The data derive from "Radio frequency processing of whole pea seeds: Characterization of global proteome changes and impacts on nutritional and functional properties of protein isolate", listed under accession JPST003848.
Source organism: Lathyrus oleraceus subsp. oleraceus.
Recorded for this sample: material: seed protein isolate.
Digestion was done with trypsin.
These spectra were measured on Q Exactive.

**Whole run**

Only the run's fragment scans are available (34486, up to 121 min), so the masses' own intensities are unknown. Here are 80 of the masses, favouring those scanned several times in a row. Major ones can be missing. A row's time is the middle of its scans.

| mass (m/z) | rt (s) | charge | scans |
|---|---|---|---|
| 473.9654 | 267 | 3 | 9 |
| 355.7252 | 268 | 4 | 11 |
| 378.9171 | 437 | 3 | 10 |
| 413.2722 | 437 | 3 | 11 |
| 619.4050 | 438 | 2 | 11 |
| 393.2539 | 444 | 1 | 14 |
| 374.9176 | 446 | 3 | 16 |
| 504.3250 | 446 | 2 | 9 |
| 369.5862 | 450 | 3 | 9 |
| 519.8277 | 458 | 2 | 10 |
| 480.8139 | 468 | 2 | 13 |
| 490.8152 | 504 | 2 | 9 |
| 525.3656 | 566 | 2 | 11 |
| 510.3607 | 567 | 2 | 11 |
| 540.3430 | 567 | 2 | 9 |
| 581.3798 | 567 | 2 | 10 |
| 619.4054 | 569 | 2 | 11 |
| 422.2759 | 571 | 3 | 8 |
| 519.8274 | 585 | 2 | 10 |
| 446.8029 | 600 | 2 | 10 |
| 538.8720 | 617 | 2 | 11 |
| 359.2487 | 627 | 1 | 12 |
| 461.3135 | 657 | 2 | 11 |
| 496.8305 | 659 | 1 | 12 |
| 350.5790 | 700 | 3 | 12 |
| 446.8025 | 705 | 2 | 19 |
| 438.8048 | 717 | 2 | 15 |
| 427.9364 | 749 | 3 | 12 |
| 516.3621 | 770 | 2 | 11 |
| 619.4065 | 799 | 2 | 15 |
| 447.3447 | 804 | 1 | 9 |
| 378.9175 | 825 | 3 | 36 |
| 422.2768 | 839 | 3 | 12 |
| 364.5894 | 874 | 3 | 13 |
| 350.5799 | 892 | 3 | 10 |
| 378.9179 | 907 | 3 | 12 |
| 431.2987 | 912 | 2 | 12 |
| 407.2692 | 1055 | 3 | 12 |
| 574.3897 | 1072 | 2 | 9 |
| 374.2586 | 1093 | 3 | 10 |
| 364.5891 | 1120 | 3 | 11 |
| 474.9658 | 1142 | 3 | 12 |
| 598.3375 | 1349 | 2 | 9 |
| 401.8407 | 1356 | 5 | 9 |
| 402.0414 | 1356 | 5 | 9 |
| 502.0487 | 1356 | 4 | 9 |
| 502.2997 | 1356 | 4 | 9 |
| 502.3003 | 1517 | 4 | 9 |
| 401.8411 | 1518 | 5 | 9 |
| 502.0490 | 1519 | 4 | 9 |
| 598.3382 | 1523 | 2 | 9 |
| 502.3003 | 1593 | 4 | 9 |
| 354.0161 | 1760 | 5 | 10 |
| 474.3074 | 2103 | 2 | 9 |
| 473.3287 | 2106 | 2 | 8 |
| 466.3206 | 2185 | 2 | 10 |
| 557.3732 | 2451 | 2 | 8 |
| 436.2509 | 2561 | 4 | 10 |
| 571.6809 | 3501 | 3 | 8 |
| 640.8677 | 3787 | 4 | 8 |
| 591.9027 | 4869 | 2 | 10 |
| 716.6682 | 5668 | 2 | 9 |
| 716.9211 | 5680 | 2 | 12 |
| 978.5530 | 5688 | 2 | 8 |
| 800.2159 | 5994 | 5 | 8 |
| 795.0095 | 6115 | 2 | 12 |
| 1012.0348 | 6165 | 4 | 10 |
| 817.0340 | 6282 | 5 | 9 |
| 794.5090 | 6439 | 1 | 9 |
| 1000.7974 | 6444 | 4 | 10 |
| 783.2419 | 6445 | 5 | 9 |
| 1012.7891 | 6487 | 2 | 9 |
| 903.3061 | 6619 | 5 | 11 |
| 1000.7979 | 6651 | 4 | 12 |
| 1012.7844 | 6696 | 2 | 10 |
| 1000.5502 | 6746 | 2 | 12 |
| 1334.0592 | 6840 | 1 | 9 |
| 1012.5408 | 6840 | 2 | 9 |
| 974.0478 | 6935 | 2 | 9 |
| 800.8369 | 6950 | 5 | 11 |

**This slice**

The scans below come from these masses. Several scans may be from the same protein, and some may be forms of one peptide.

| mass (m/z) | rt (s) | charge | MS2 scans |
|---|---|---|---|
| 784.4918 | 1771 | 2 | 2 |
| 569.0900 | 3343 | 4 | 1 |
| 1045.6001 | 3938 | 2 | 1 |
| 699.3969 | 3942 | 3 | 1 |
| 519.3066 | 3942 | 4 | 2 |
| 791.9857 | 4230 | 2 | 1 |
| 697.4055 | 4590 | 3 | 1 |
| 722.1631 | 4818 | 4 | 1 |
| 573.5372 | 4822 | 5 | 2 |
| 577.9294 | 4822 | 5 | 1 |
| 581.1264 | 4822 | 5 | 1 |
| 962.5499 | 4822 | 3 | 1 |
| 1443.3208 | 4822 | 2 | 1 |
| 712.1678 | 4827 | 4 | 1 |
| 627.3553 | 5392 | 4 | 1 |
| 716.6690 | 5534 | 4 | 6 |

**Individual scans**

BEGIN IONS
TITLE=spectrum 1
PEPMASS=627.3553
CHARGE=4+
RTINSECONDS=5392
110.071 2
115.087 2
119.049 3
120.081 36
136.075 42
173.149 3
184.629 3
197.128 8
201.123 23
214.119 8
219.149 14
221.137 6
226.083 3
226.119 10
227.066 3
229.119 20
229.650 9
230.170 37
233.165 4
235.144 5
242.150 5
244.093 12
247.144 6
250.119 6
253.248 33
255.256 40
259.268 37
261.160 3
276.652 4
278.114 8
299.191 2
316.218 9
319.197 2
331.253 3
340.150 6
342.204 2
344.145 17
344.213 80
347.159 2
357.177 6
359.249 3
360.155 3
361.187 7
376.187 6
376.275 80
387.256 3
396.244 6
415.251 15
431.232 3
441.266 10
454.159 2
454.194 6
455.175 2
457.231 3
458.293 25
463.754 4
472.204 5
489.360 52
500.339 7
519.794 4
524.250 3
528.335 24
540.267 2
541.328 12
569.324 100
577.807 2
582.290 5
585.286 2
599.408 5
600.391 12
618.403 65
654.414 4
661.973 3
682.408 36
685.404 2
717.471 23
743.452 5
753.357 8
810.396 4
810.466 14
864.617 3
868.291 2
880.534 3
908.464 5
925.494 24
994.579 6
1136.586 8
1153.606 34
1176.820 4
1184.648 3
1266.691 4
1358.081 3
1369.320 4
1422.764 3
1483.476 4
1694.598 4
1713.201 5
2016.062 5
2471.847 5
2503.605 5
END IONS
First choice: [TMT6plex]-NPQLQDLDIFVNYVEIK[TMT6plex]
How sure: very strong, 99%
Marked peaks: [(569.324, "b(3)"), (376.275, "y(1)"), (344.213, "b(1)"), (618.403, "y(3)"), (489.360, "y(2)"), (136.075, "Y immonium"), (230.170, "whole tag"), (682.408, "b(4)"), (120.081, "F immonium"), (1153.606, "b(8)"), (925.494, "b(6)"), (717.471, "y(4)"), (201.123, "int DL-CO"), (229.119, "int DL"), (344.145, "int DLD"), (810.466, "b(5)"), (219.149, "int FV-CO"), (541.328, "a(3)"), (244.093, "int QD"), (600.391, "y(3)-H2O"), (441.266, "b(2)"), (226.119, "int PQ"), (316.218, "a(1)"), (214.119, "int VN"), (278.114, "int NY"), (1136.586, "b(8)-NH3"), (361.187, "int FVN"), (357.177, "int LQD"), (247.144, "int FV"), (250.119, "int NY-CO"), (376.187, "int DIF"), (994.579, "y(6)"), (908.464, "b(6)-NH3"), (242.150, "int QL"), (472.204, "int QDLD"), (582.290, "int PQLQD"), (1266.691, "b(9)"), (654.414, "a(4)"), (233.165, "int IF-CO"), (261.160, "int IF"), (880.534, "y(5)"), (457.231, "int DLDI"), (359.249, "y(1)-NH3"), (524.250, "int FVNY"), (342.204, "int LDI")]

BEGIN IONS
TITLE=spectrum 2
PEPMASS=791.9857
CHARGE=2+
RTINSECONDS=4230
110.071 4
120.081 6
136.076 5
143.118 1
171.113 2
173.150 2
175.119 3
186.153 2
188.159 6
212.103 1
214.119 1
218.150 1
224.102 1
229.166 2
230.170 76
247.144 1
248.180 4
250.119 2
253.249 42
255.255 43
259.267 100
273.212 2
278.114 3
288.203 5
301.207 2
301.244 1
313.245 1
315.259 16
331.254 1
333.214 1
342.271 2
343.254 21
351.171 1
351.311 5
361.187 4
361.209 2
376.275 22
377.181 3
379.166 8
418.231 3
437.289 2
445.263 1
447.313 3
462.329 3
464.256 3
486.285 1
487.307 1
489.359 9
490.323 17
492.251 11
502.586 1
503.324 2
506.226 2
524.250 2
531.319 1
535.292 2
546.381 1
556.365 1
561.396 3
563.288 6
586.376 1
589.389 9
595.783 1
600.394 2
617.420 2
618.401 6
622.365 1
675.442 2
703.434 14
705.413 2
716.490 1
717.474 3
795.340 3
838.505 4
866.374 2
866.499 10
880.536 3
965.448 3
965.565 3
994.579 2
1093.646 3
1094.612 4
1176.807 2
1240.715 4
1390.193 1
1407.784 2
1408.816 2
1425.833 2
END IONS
Against scan 1, this peptide measures about 923.44 Da lighter. The peaks in common include that scan's y(1), y(2), y(3), y(4), y(5) and y(6). Moved by the same mass: that scan's b(9) to 343.254 (b(1) here).
First choice: [TMT6plex]-IFVNYVEIK[TMT6plex]
How sure: very strong, 99%
Marked peaks: [(230.170, "whole tag"), (376.275, "y(1)"), (343.254, "b(1)"), (490.323, "b(2)"), (315.259, "a(1)"), (703.434, "b(4)"), (866.499, "b(5)"), (489.359, "y(2)"), (589.389, "b(3)"), (120.081, "F immonium"), (618.401, "y(3)"), (136.076, "Y immonium"), (838.505, "a(5)"), (1094.612, "b(7)"), (1240.715, "y(8)"), (361.187, "int FVN"), (561.396, "a(3)"), (462.329, "a(2)"), (965.565, "b(6)"), (1093.646, "y(7)"), (717.474, "y(4)"), (880.536, "y(5)"), (377.181, "int VNY"), (994.579, "y(6)"), (675.442, "a(4)"), (600.394, "y(3)-H2O"), (524.250, "int FVNY"), (506.226, "int NYVE")]

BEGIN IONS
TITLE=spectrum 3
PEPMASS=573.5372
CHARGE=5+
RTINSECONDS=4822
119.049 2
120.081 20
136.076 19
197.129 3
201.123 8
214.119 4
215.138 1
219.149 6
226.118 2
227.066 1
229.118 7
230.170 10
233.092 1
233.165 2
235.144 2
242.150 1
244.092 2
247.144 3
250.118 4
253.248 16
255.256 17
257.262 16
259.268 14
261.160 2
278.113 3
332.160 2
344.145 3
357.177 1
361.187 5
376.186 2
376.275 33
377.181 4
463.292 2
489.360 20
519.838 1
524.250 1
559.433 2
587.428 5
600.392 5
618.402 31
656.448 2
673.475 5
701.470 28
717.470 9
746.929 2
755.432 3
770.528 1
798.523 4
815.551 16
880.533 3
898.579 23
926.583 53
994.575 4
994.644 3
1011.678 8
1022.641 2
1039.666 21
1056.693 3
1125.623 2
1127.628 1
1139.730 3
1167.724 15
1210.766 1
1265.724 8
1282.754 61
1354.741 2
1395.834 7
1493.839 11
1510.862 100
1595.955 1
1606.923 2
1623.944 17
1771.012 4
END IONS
Relative to scan 1, the neutral mass is about 357.26 Da heavier. The peaks in common include that scan's y(1), y(2), y(3), y(4), y(5) and y(6). Moved by the same mass: scan 1's b(1) to 701.470 (b(2) here), b(2) to 798.523 (b(3) here), b(3) to 926.583 (b(4) here), b(4) to 1039.666 (b(5) here), b(5) to 1167.724 (b(6) here).
First choice: [TMT6plex]-K[TMT6plex]NPQLQDLDIFVNYVEIK[TMT6plex]
How sure: very strong, 99%
Marked peaks: [(1510.862, "b(9)"), (1282.754, "b(7)"), (926.583, "b(4)"), (376.275, "y(1)"), (618.402, "y(3)"), (701.470, "b(2)"), (1039.666, "b(5)"), (120.081, "F immonium"), (489.360, "y(2)"), (136.076, "Y immonium"), (1623.944, "b(10)"), (1167.724, "b(6)"), (1493.839, "b(9)-NH3"), (230.170, "whole tag"), (717.470, "y(4)"), (201.123, "int DL-CO"), (1265.724, "b(7)-NH3"), (229.118, "int DL"), (1395.834, "b(8)"), (219.149, "int FV-CO"), (673.475, "a(2)"), (600.392, "y(3)-H2O"), (587.428, "b(1)"), (361.187, "int FVN"), (250.118, "int NY-CO"), (798.523, "b(3)"), (377.181, "int VNY"), (214.119, "int VN"), (1771.012, "b(11)"), (994.575, "y(6)"), (247.144, "int FV"), (1139.730, "a(6)"), (880.533, "y(5)"), (278.113, "int NY"), (344.145, "int DLD"), (1022.641, "b(5)-NH3"), (559.433, "a(1)"), (746.929, "b(9)-H2O^2+"), (376.186, "int DIF"), (1606.923, "b(10)-NH3"), (226.118, "int PQ"), (261.160, "int IF"), (244.092, "int QD"), (233.165, "int IF-CO"), (770.528, "a(3)"), (1595.955, "a(10)"), (357.177, "int LQD"), (524.250, "int FVNY"), (242.150, "int QL")]

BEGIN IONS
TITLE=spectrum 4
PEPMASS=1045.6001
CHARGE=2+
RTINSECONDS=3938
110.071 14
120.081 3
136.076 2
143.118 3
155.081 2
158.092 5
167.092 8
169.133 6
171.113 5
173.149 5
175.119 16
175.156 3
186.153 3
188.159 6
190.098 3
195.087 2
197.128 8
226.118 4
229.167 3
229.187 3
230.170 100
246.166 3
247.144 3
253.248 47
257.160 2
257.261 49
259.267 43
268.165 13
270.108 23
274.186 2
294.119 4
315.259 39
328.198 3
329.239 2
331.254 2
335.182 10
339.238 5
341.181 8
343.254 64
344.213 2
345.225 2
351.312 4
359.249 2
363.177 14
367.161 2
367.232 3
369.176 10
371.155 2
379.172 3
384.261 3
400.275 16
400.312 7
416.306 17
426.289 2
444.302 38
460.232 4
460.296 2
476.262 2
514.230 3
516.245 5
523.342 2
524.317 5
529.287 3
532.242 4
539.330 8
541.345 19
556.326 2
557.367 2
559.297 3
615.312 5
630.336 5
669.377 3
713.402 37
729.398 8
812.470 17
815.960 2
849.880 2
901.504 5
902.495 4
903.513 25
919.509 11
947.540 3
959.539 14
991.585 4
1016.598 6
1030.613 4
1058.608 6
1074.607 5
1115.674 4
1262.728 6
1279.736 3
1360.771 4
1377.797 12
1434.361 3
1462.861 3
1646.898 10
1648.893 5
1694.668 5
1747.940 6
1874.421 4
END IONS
First choice: unidentified

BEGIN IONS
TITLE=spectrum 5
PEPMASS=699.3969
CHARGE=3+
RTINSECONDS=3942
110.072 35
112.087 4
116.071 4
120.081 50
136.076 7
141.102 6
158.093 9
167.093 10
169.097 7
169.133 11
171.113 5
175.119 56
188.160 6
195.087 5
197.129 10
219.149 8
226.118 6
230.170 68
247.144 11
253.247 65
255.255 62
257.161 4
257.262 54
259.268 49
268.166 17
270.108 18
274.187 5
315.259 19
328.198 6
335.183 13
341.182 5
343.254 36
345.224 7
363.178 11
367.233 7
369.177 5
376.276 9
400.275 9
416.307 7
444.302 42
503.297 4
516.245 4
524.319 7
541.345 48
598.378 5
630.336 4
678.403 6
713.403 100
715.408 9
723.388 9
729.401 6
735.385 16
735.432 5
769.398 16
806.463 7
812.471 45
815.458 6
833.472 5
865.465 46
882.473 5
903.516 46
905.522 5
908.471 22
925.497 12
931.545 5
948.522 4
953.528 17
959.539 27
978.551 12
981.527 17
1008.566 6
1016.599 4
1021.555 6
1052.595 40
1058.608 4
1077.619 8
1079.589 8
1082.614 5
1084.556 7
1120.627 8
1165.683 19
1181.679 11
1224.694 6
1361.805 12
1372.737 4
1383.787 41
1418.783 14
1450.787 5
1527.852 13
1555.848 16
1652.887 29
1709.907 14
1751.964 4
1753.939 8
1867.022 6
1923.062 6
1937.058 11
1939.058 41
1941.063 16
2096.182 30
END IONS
First choice: [TMT6plex]-LTPGDVFVIPAGHPVAVR and a sodium ion in place of a proton (+21.982 Da), position not fixed by the fragments
How sure: strong, 90%
Marked peaks: [(230.170, "whole tag"), (175.119, "y(1)"), (120.081, "F immonium"), (903.516, "y(9)"), (444.302, "b(2)"), (343.254, "b(1)"), (110.072, "H immonium"), (2096.182, "prec"), (1652.887, "b(14)"), (315.259, "a(1)"), (953.528, "a(7)"), (268.166, "int PVA"), (981.527, "b(7)"), (735.385, "b(5)"), (1555.848, "b(13)"), (1418.783, "b(12)"), (1527.852, "a(13)"), (1361.805, "y(13)"), (363.178, "int PAGH"), (158.093, "y(1)-NH3"), (1753.939, "y(17)"), (806.463, "y(8)"), (524.319, "y(5)-NH3"), (367.233, "int PVAV"), (416.307, "a(2)"), (345.224, "y(3)"), (678.403, "y(6)"), (226.118, "int PAG"), (328.198, "y(3)-NH3"), (598.378, "b(4)"), (274.187, "y(2)"), (735.432, "y(7)"), (1751.964, "b(15)"), (257.161, "y(2)-NH3"), (1016.599, "y(10)"), (112.087, "R-NH3 immonium")]

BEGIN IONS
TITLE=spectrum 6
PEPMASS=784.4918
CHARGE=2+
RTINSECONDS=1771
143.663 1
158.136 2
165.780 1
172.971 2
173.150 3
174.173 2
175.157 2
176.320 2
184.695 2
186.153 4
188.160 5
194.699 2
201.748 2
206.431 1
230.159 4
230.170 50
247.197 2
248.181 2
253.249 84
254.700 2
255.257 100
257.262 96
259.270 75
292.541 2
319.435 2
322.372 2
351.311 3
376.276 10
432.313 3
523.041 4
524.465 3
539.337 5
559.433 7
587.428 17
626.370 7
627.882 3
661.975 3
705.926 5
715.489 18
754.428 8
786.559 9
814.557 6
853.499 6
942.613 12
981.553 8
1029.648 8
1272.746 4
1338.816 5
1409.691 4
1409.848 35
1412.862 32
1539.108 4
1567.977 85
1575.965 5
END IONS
First choice: [TMT6plex]-K[TMT6plex]QVQSYK[TMT6plex]
How sure: very strong, 99%
Marked peaks: [(1567.977, "prec"), (230.170, "whole tag"), (715.489, "b(2)"), (587.428, "b(1)"), (942.613, "b(4)"), (376.276, "y(1)"), (786.559, "a(3)"), (1029.648, "b(5)"), (754.428, "y(4)"), (981.553, "y(6)"), (559.433, "a(1)"), (626.370, "y(3)"), (814.557, "b(3)"), (853.499, "y(5)"), (539.337, "y(2)")]

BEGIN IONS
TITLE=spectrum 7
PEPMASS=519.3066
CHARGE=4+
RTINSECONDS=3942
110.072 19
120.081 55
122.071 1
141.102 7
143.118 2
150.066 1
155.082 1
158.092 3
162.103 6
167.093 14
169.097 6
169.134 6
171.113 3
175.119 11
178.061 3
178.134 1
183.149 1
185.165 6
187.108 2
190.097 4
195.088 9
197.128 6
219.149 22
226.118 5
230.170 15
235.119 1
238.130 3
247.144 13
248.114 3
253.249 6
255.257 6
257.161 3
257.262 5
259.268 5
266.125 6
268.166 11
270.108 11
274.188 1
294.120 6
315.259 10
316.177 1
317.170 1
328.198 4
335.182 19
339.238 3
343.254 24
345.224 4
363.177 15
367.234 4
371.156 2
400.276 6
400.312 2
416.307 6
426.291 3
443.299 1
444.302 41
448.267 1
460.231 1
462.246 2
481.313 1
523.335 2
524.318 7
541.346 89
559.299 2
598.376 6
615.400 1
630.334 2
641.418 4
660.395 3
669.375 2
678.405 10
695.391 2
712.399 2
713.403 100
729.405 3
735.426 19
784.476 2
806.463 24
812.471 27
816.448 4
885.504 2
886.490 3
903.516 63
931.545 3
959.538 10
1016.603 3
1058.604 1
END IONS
Against scan 5, the neutral mass is about 21.97 Da lighter. Shared peaks include that scan's y(1), y(2), y(3), y(6), y(7), y(8), y(9) and y(10). Moved by the same mass: that scan's b(5) to 713.403, b(7) to 959.538.
First choice: [TMT6plex]-LTPGDVFVIPAGHPVAVR
How sure: very strong, 99%
Marked peaks: [(713.403, "b(5)"), (903.516, "y(9)"), (120.081, "F immonium"), (444.302, "b(2)"), (812.471, "b(6)"), (806.463, "y(8)"), (343.254, "b(1)"), (219.149, "int VF-CO"), (110.072, "H immonium"), (735.426, "y(7)"), (230.170, "whole tag"), (363.177, "int PAGH"), (167.093, "int GH-CO"), (247.144, "int VF"), (175.119, "y(1)"), (270.108, "int PGD"), (268.166, "int PVA"), (678.405, "y(6)"), (315.259, "a(1)"), (959.538, "b(7)"), (195.088, "int GH"), (141.102, "int PA-CO"), (524.318, "y(5)-NH3"), (169.134, "int PV-CO"), (598.376, "b(4)"), (266.125, "int AGH"), (169.097, "int PA"), (416.307, "a(2)"), (197.128, "int PV"), (226.118, "int PAG"), (328.198, "y(3)-NH3"), (345.224, "y(3)"), (367.234, "int PVAV"), (426.291, "b(2)-H2O"), (171.113, "int VA"), (1016.603, "y(10)"), (931.545, "a(7)"), (158.092, "y(1)-NH3"), (257.161, "y(2)-NH3"), (886.490, "y(9)-NH3"), (784.476, "a(6)"), (695.391, "b(5)-H2O"), (143.118, "int VA-CO"), (371.156, "int TPGD"), (559.299, "int PAGHPV"), (274.188, "y(2)"), (460.231, "int PAGHP"), (155.082, "int PG"), (235.119, "int HP"), (1058.604, "b(8)")]

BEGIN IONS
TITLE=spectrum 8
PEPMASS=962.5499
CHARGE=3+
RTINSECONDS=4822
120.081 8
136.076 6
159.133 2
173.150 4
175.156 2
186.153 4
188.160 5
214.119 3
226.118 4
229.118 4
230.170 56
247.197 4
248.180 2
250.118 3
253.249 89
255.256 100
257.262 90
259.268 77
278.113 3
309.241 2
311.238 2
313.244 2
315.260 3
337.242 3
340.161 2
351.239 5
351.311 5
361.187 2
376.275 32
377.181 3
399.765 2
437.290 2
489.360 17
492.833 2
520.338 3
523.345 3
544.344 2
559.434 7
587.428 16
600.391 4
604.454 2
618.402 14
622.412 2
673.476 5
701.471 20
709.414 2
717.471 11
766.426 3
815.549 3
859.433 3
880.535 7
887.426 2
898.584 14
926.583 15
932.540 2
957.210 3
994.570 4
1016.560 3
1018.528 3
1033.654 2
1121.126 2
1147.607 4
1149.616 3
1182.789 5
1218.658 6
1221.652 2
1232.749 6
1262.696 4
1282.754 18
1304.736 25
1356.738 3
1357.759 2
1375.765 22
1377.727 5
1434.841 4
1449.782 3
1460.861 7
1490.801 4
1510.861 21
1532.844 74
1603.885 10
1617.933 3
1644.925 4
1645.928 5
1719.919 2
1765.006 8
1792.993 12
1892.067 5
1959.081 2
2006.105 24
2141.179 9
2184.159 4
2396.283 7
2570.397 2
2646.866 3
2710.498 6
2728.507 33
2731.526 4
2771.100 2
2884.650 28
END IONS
Relative to scan 3, this peptide measures about 21.98 Da heavier. The peaks in common include that scan's b(4), b(7), y(1), y(2), y(3), y(4), y(5) and y(6). Moved by the same mass: that scan's b(9) to 1532.844, b(10) to 1645.928, b(11) to 1792.993.
First choice: [TMT6plex]-K[TMT6plex]NPQLQDLDIFVNYVEIK[TMT6plex] with a sodium ion in place of a proton (+21.982 Da); the site is not settled
How sure: strong, 90%
Marked peaks: [(1532.844, "b(9)"), (230.170, "whole tag"), (376.275, "y(1)"), (2006.105, "b(13)"), (701.471, "b(2)"), (1282.754, "b(7)"), (489.360, "y(2)"), (587.428, "b(1)"), (926.583, "b(4)"), (898.584, "a(4)"), (618.402, "y(3)"), (1792.993, "b(11)"), (717.471, "y(4)"), (1603.885, "y(11)"), (120.081, "F immonium"), (1765.006, "a(11)"), (559.434, "a(1)"), (880.535, "y(5)"), (136.076, "Y immonium"), (1645.928, "b(10)"), (673.476, "a(2)"), (1892.067, "b(12)"), (351.239, "b(2)^2+"), (994.570, "y(6)"), (600.391, "y(3)-H2O"), (1490.801, "y(10)"), (1617.933, "a(10)"), (377.181, "int VNY"), (520.338, "b(5)^2+"), (340.161, "int NPQ"), (361.187, "int FVN"), (399.765, "b(3)^2+")]

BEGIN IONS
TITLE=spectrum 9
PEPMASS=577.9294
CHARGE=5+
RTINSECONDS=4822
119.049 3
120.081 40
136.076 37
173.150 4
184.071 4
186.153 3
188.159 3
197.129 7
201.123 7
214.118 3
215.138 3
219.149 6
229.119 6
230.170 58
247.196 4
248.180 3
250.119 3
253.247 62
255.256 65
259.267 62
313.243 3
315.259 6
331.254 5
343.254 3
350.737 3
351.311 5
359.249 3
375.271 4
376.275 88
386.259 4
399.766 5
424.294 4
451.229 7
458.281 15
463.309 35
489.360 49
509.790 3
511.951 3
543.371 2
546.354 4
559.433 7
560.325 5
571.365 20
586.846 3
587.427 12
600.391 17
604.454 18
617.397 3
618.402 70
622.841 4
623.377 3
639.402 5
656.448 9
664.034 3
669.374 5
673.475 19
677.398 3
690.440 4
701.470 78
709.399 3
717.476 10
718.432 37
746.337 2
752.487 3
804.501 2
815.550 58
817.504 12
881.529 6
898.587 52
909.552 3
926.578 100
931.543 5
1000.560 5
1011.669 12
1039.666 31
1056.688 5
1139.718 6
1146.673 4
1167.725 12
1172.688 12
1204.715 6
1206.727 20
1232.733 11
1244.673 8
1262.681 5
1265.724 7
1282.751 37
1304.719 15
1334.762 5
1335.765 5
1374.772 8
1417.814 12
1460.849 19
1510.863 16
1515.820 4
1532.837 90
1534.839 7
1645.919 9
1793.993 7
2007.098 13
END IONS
Same neutral mass as scan 8, in a different charge state and at about the same time. A modification may sit on another residue here, which would move the fragments between the two sites. The peaks in common include that scan's b(3)^2+, b(4), b(9), b(10), y(1), y(2), y(3) and y(4).
First choice: [TMT6plex]-K[TMT6plex]NPQLQDLDIFVNYVEIK[TMT6plex], carrying a sodium ion in place of a proton (+21.982 Da) at an undetermined site
How sure: strong, 90%
Marked peaks: [(926.578, "b(4)"), (1532.837, "b(9)"), (376.275, "y(1)"), (701.470, "b(2)"), (618.402, "y(3)"), (230.170, "whole tag"), (898.587, "a(4)"), (489.360, "y(2)"), (120.081, "F immonium"), (136.076, "Y immonium"), (1039.666, "b(5)"), (673.475, "a(2)"), (600.391, "y(3)-H2O"), (1304.719, "b(7)"), (1417.814, "b(8)"), (1011.669, "a(5)"), (1167.725, "b(6)"), (587.427, "b(1)"), (717.476, "y(4)"), (1645.919, "b(10)"), (559.433, "a(1)"), (201.123, "int LD-CO"), (229.119, "int LD"), (399.766, "b(3)^2+"), (1515.820, "b(9)-NH3"), (214.118, "int VN"), (359.249, "y(1)-NH3"), (677.398, "y(9)^2+"), (909.552, "b(4)-NH3")]

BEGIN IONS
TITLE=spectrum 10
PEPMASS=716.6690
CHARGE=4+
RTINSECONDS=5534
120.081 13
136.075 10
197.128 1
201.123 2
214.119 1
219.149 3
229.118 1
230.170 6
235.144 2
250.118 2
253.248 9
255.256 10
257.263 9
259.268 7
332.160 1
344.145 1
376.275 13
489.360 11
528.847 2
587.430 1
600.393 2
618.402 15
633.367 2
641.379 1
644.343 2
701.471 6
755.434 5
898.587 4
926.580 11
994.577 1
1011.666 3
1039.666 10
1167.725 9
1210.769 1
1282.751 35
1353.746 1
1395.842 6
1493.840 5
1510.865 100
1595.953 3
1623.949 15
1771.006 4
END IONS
Same neutral mass as scan 3, at another charge, but 12 min later. Shared peaks include scan 3's b(8), b(9), b(10), b(11), y(1), y(2), y(3) and y(6).
First choice: [TMT6plex]-K[TMT6plex]NPQLQDLDIFVNYVEIK[TMT6plex]
How sure: very strong, 99%
Marked peaks: [(1510.865, "b(9)"), (1282.751, "b(7)"), (1623.949, "b(10)"), (618.402, "y(3)"), (376.275, "y(1)"), (120.081, "F immonium"), (926.580, "b(4)"), (489.360, "y(2)"), (136.075, "Y immonium"), (1039.666, "b(5)"), (1167.725, "b(6)"), (701.471, "b(2)"), (230.170, "whole tag"), (1395.842, "b(8)"), (1493.840, "b(9)-NH3"), (1771.006, "b(11)"), (898.587, "a(4)"), (1011.666, "a(5)"), (1595.953, "a(10)"), (600.393, "y(3)-H2O"), (633.367, "b(7)-NH3^2+"), (201.123, "int DL-CO"), (214.119, "int VN"), (587.430, "b(1)"), (994.577, "y(6)"), (229.118, "int DL"), (344.145, "int DLD")]

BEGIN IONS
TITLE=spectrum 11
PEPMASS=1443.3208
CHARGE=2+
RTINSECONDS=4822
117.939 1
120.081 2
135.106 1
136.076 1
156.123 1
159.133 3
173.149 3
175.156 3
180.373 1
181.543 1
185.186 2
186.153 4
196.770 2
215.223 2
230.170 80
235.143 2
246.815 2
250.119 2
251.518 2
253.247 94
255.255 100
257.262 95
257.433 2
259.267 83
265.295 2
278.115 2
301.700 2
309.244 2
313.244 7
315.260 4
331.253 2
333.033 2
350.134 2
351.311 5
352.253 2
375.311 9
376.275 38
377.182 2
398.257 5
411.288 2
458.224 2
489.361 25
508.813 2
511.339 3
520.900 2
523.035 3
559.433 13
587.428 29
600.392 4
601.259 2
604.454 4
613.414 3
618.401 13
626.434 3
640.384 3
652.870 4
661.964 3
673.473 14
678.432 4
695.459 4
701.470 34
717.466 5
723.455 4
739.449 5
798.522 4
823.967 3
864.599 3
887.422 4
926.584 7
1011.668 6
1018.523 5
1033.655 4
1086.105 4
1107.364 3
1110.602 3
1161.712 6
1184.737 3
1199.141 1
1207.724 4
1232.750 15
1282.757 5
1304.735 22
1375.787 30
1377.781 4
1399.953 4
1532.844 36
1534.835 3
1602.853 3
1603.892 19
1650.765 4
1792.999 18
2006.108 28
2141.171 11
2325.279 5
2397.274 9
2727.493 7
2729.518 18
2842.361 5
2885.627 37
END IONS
The same neutral mass as scan 8, at another charge and at about the same time. Shared peaks include that scan's b(9), b(11), b(13), y(1), y(2), y(3), y(4) and y(11).
First choice: [TMT6plex]-K[TMT6plex]NPQLQDLDIFVNYVEIK[TMT6plex] + a sodium ion in place of a proton (+21.982 Da) (site open)
How sure: strong, 90%
Marked peaks: [(230.170, "whole tag"), (376.275, "y(1)"), (2885.627, "prec"), (1532.844, "b(9)"), (701.470, "b(2)"), (587.428, "b(1)"), (2006.108, "b(13)"), (489.361, "y(2)"), (1603.892, "y(11)"), (1792.999, "b(11)"), (673.473, "a(2)"), (559.433, "a(1)"), (618.401, "y(3)"), (2397.274, "b(16)"), (926.584, "b(4)"), (717.466, "y(4)"), (1282.757, "b(7)"), (600.392, "y(3)-H2O"), (798.522, "b(3)"), (377.182, "int VNY"), (120.081, "F immonium"), (136.076, "Y immonium"), (1199.141, "b(16)^2+")]

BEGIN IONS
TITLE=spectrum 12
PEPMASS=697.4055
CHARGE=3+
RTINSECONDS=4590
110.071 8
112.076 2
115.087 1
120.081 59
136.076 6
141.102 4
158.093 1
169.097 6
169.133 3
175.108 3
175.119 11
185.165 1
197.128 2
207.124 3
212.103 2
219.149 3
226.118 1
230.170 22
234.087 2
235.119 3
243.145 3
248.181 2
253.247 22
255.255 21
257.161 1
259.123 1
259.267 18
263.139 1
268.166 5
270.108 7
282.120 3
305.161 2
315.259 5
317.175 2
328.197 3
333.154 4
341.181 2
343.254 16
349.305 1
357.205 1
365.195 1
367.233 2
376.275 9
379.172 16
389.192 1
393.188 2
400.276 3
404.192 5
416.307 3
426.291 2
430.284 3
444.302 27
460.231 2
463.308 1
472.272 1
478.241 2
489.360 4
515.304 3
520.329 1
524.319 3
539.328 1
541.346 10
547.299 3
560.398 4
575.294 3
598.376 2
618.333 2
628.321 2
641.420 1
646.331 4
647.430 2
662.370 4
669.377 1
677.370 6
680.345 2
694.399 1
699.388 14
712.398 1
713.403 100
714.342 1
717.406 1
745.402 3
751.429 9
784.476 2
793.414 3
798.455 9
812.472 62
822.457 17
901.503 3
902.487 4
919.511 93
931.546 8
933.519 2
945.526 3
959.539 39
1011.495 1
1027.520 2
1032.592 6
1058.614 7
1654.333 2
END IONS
Relative to scan 7, this peptide measures about 16.00 Da heavier. The peaks in common include that scan's b(1), b(2), b(4), b(5), b(6), b(7), b(8) and y(1). Moved by the same mass: scan 7's y(6) to 694.399, y(8) to 822.457, y(9) to 919.511, y(10) to 1032.592.
First choice: [TMT6plex]-LTPGDVFVIPAGH[Oxidation]PVAVR
How sure: weak, 55%
Marked peaks: [(713.403, "b(5)"), (919.511, "y(9)"), (812.472, "b(6)"), (120.081, "F immonium"), (959.539, "b(7)"), (444.302, "b(2)"), (230.170, "whole tag"), (822.457, "y(8)"), (343.254, "b(1)"), (379.172, "int PAGH[Oxidation]"), (175.119, "y(1)"), (931.546, "a(7)"), (110.071, "H immonium"), (270.108, "int PGD"), (1058.614, "b(8)"), (169.097, "int PA"), (1032.592, "y(10)"), (677.370, "y(6)-NH3"), (268.166, "int PVA"), (315.259, "a(1)"), (141.102, "int PA-CO"), (902.487, "y(9)-NH3"), (169.133, "int PV-CO"), (282.120, "int AGH[Oxidation]"), (524.319, "y(5)-NH3"), (328.197, "y(3)-NH3"), (575.294, "int PAGH[Oxidation]PV"), (416.307, "a(2)"), (426.291, "b(2)-H2O"), (197.128, "int PV"), (598.376, "b(4)"), (784.476, "a(6)"), (367.233, "int PVAV"), (158.093, "y(1)-NH3"), (694.399, "y(6)"), (226.118, "int PAG"), (257.161, "y(2)-NH3")]

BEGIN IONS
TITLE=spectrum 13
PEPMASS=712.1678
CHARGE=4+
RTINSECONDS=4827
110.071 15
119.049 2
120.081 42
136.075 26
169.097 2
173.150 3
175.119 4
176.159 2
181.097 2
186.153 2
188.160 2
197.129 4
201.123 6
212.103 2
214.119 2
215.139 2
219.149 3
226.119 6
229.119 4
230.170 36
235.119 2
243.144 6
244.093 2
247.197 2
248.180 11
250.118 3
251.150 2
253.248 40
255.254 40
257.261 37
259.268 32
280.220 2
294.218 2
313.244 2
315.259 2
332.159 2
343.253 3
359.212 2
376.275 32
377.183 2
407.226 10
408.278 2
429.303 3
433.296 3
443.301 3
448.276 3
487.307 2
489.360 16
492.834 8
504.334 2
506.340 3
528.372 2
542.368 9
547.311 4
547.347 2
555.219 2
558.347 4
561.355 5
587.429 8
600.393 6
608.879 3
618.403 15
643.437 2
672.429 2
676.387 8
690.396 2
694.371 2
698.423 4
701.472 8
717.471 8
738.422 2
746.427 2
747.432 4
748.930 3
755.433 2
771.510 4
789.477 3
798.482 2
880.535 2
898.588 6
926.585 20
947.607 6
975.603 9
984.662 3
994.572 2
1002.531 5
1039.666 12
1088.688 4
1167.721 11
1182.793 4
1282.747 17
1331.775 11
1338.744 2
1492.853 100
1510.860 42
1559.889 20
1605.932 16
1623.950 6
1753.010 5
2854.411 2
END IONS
First choice: no reliable match

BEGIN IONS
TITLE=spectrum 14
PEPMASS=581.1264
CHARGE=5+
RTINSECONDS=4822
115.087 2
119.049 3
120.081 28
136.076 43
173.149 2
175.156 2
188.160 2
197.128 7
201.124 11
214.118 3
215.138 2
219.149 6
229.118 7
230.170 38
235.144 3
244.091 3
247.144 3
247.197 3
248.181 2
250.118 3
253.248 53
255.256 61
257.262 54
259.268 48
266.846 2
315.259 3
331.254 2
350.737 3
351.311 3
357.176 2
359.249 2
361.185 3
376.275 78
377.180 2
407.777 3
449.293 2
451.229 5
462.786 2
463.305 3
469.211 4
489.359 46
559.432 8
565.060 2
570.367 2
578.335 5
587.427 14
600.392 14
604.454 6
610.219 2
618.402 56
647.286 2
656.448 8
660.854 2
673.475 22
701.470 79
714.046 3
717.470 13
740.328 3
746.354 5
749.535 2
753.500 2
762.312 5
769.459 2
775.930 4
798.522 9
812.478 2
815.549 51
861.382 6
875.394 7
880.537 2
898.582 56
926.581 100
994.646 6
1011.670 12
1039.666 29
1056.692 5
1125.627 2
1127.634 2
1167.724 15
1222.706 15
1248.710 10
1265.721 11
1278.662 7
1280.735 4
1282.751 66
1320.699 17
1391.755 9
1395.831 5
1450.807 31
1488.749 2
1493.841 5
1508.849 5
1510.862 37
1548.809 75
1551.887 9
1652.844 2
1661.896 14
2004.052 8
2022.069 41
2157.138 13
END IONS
First choice: no peptide assigned

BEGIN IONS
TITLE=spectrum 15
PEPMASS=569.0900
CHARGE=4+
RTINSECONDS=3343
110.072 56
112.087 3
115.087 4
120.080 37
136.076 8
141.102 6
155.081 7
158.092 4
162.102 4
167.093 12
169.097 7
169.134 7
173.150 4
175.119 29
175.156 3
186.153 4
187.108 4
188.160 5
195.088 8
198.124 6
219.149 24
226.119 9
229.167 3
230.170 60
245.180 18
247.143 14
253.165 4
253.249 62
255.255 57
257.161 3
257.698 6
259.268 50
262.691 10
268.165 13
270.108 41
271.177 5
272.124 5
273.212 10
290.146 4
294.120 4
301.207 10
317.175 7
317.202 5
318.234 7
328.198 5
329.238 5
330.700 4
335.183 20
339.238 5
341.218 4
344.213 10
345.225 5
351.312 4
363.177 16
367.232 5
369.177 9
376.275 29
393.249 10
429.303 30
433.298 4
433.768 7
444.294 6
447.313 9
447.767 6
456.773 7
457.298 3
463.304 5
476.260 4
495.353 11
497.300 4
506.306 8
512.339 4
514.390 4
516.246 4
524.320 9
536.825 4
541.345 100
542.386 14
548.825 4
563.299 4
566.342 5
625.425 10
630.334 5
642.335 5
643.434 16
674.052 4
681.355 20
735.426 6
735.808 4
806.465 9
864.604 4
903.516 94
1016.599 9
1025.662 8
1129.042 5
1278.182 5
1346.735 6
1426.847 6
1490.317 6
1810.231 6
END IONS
Compared with scan 7, the neutral mass is about 199.13 Da heavier. Shared peaks include that scan's y(1), y(3), y(7), y(8), y(9) and y(10). Moved by the same mass: scan 7's b(1) to 542.386 (b(3) here), b(2) to 643.434 (b(4) here).
First choice: AK[TMT6plex]LTPGDVFVIPAGHPVAVR
How sure: very strong, 99%
Marked peaks: [(541.345, "y(5)"), (903.516, "y(9)"), (230.170, "whole tag"), (110.072, "H immonium"), (270.108, "int PGD"), (120.080, "F immonium"), (429.303, "b(2)"), (175.119, "y(1)"), (643.434, "b(4)"), (363.177, "int PAGH"), (542.386, "b(3)"), (268.165, "int PVA"), (262.691, "b(3)-H2O^2+"), (625.425, "b(4)-H2O"), (524.320, "y(5)-NH3"), (369.177, "int PGDV"), (226.119, "int PAG"), (806.465, "y(8)"), (1016.599, "y(10)"), (506.306, "b(8)^2+"), (456.773, "b(7)^2+"), (735.426, "y(7)"), (447.767, "b(7)-H2O^2+"), (444.294, "y(4)"), (328.198, "y(3)-NH3"), (272.124, "int GDV"), (367.232, "int PVAV"), (345.225, "y(3)"), (271.177, "y(5)^2+"), (514.390, "a(3)"), (158.092, "y(1)-NH3"), (497.300, "b(8)-H2O^2+"), (516.246, "int PGDVF"), (257.161, "y(2)-NH3"), (112.087, "R-NH3 immonium")]

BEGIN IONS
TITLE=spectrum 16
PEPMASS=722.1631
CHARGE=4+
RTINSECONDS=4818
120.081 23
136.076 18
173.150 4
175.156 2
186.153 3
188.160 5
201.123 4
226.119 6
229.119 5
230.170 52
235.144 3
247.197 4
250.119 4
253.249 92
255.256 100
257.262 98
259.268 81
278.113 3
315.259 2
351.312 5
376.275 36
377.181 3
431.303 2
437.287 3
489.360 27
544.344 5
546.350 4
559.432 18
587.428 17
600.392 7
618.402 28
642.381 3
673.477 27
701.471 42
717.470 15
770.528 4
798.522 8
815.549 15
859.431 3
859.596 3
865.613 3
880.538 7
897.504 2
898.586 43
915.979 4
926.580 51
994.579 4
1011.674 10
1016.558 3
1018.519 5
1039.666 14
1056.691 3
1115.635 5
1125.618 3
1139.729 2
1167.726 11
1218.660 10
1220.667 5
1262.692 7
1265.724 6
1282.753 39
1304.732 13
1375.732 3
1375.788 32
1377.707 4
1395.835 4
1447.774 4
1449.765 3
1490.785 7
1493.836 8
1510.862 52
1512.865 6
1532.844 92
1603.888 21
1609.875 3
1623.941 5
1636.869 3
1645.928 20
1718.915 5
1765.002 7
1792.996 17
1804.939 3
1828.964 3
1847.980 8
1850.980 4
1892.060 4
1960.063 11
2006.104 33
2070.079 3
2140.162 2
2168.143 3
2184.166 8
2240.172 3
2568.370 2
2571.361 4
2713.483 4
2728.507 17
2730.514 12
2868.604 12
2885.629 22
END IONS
The same neutral mass and time as scan 8, whose b(13), y(2), y(3), y(4), y(5), y(6), y(10) and y(11) recur. So it is probably the same peptide, though this scan can't settle it alone.
First choice: unassigned

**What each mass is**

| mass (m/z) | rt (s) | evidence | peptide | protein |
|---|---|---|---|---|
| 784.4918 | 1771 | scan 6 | [TMT6plex]-K[TMT6plex]QVQSYK[TMT6plex] | Cupin type-1 domain-containing protein (A0A9D5AEW2) |
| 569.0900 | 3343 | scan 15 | AK[TMT6plex]LTPGDVFVIPAGHPVAVR | Cupin type-1 domain-containing protein (A0A9D5AEW2) |
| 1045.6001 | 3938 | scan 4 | unassigned | - |
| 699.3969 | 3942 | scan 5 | [TMT6plex]-LTPGDVFVIPAGHPVAVR with a sodium ion in place of a proton (+21.982 Da); the site is not settled | Cupin type-1 domain-containing protein (A0A9D5AEW2) |
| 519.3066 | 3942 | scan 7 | [TMT6plex]-LTPGDVFVIPAGHPVAVR | Cupin type-1 domain-containing protein (A0A9D5AEW2) |
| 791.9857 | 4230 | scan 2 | [TMT6plex]-IFVNYVEIK[TMT6plex] | Cupin type-1 domain-containing protein (A0A9D5AEW2) |
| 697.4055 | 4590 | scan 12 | [TMT6plex]-LTPGDVFVIPAGH[Oxidation]PVAVR (uncertain) | Cupin type-1 domain-containing protein (A0A9D5AEW2), if the peptide is right |
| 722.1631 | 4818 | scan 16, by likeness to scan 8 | [TMT6plex]-K[TMT6plex]NPQLQDLDIFVNYVEIK[TMT6plex] with a sodium ion in place of a proton (+21.982 Da); the site is not settled | Cupin type-1 domain-containing protein (A0A9D5AEW2) |
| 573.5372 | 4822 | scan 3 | [TMT6plex]-K[TMT6plex]NPQLQDLDIFVNYVEIK[TMT6plex] | Cupin type-1 domain-containing protein (A0A9D5AEW2) |
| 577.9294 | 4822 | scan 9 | [TMT6plex]-K[TMT6plex]NPQLQDLDIFVNYVEIK[TMT6plex] with a sodium ion in place of a proton (+21.982 Da); the site is not settled | Cupin type-1 domain-containing protein (A0A9D5AEW2) |
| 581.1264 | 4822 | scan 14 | unassigned | - |
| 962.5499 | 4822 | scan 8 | [TMT6plex]-K[TMT6plex]NPQLQDLDIFVNYVEIK[TMT6plex] and a sodium ion in place of a proton (+21.982 Da), position not fixed by the fragments | Cupin type-1 domain-containing protein (A0A9D5AEW2) |
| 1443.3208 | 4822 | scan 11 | [TMT6plex]-K[TMT6plex]NPQLQDLDIFVNYVEIK[TMT6plex] with a sodium ion in place of a proton (+21.982 Da); the site is not settled | Cupin type-1 domain-containing protein (A0A9D5AEW2) |
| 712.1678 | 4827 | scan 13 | unassigned | - |
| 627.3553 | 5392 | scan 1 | [TMT6plex]-NPQLQDLDIFVNYVEIK[TMT6plex] | Cupin type-1 domain-containing protein (A0A9D5AEW2) |
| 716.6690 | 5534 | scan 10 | [TMT6plex]-K[TMT6plex]NPQLQDLDIFVNYVEIK[TMT6plex] | Cupin type-1 domain-containing protein (A0A9D5AEW2) |

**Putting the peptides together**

- Scans 1, 2, 3, 5, 6, 7, 8, 9, 10, 11 and 15: 6 peptides of Cupin type-1 domain-containing protein (KIW84_050650, A0A9D5AEW2). These scans cover residues 277-294 and 350-376 of its 463 residues. Scan 12 may belong here too.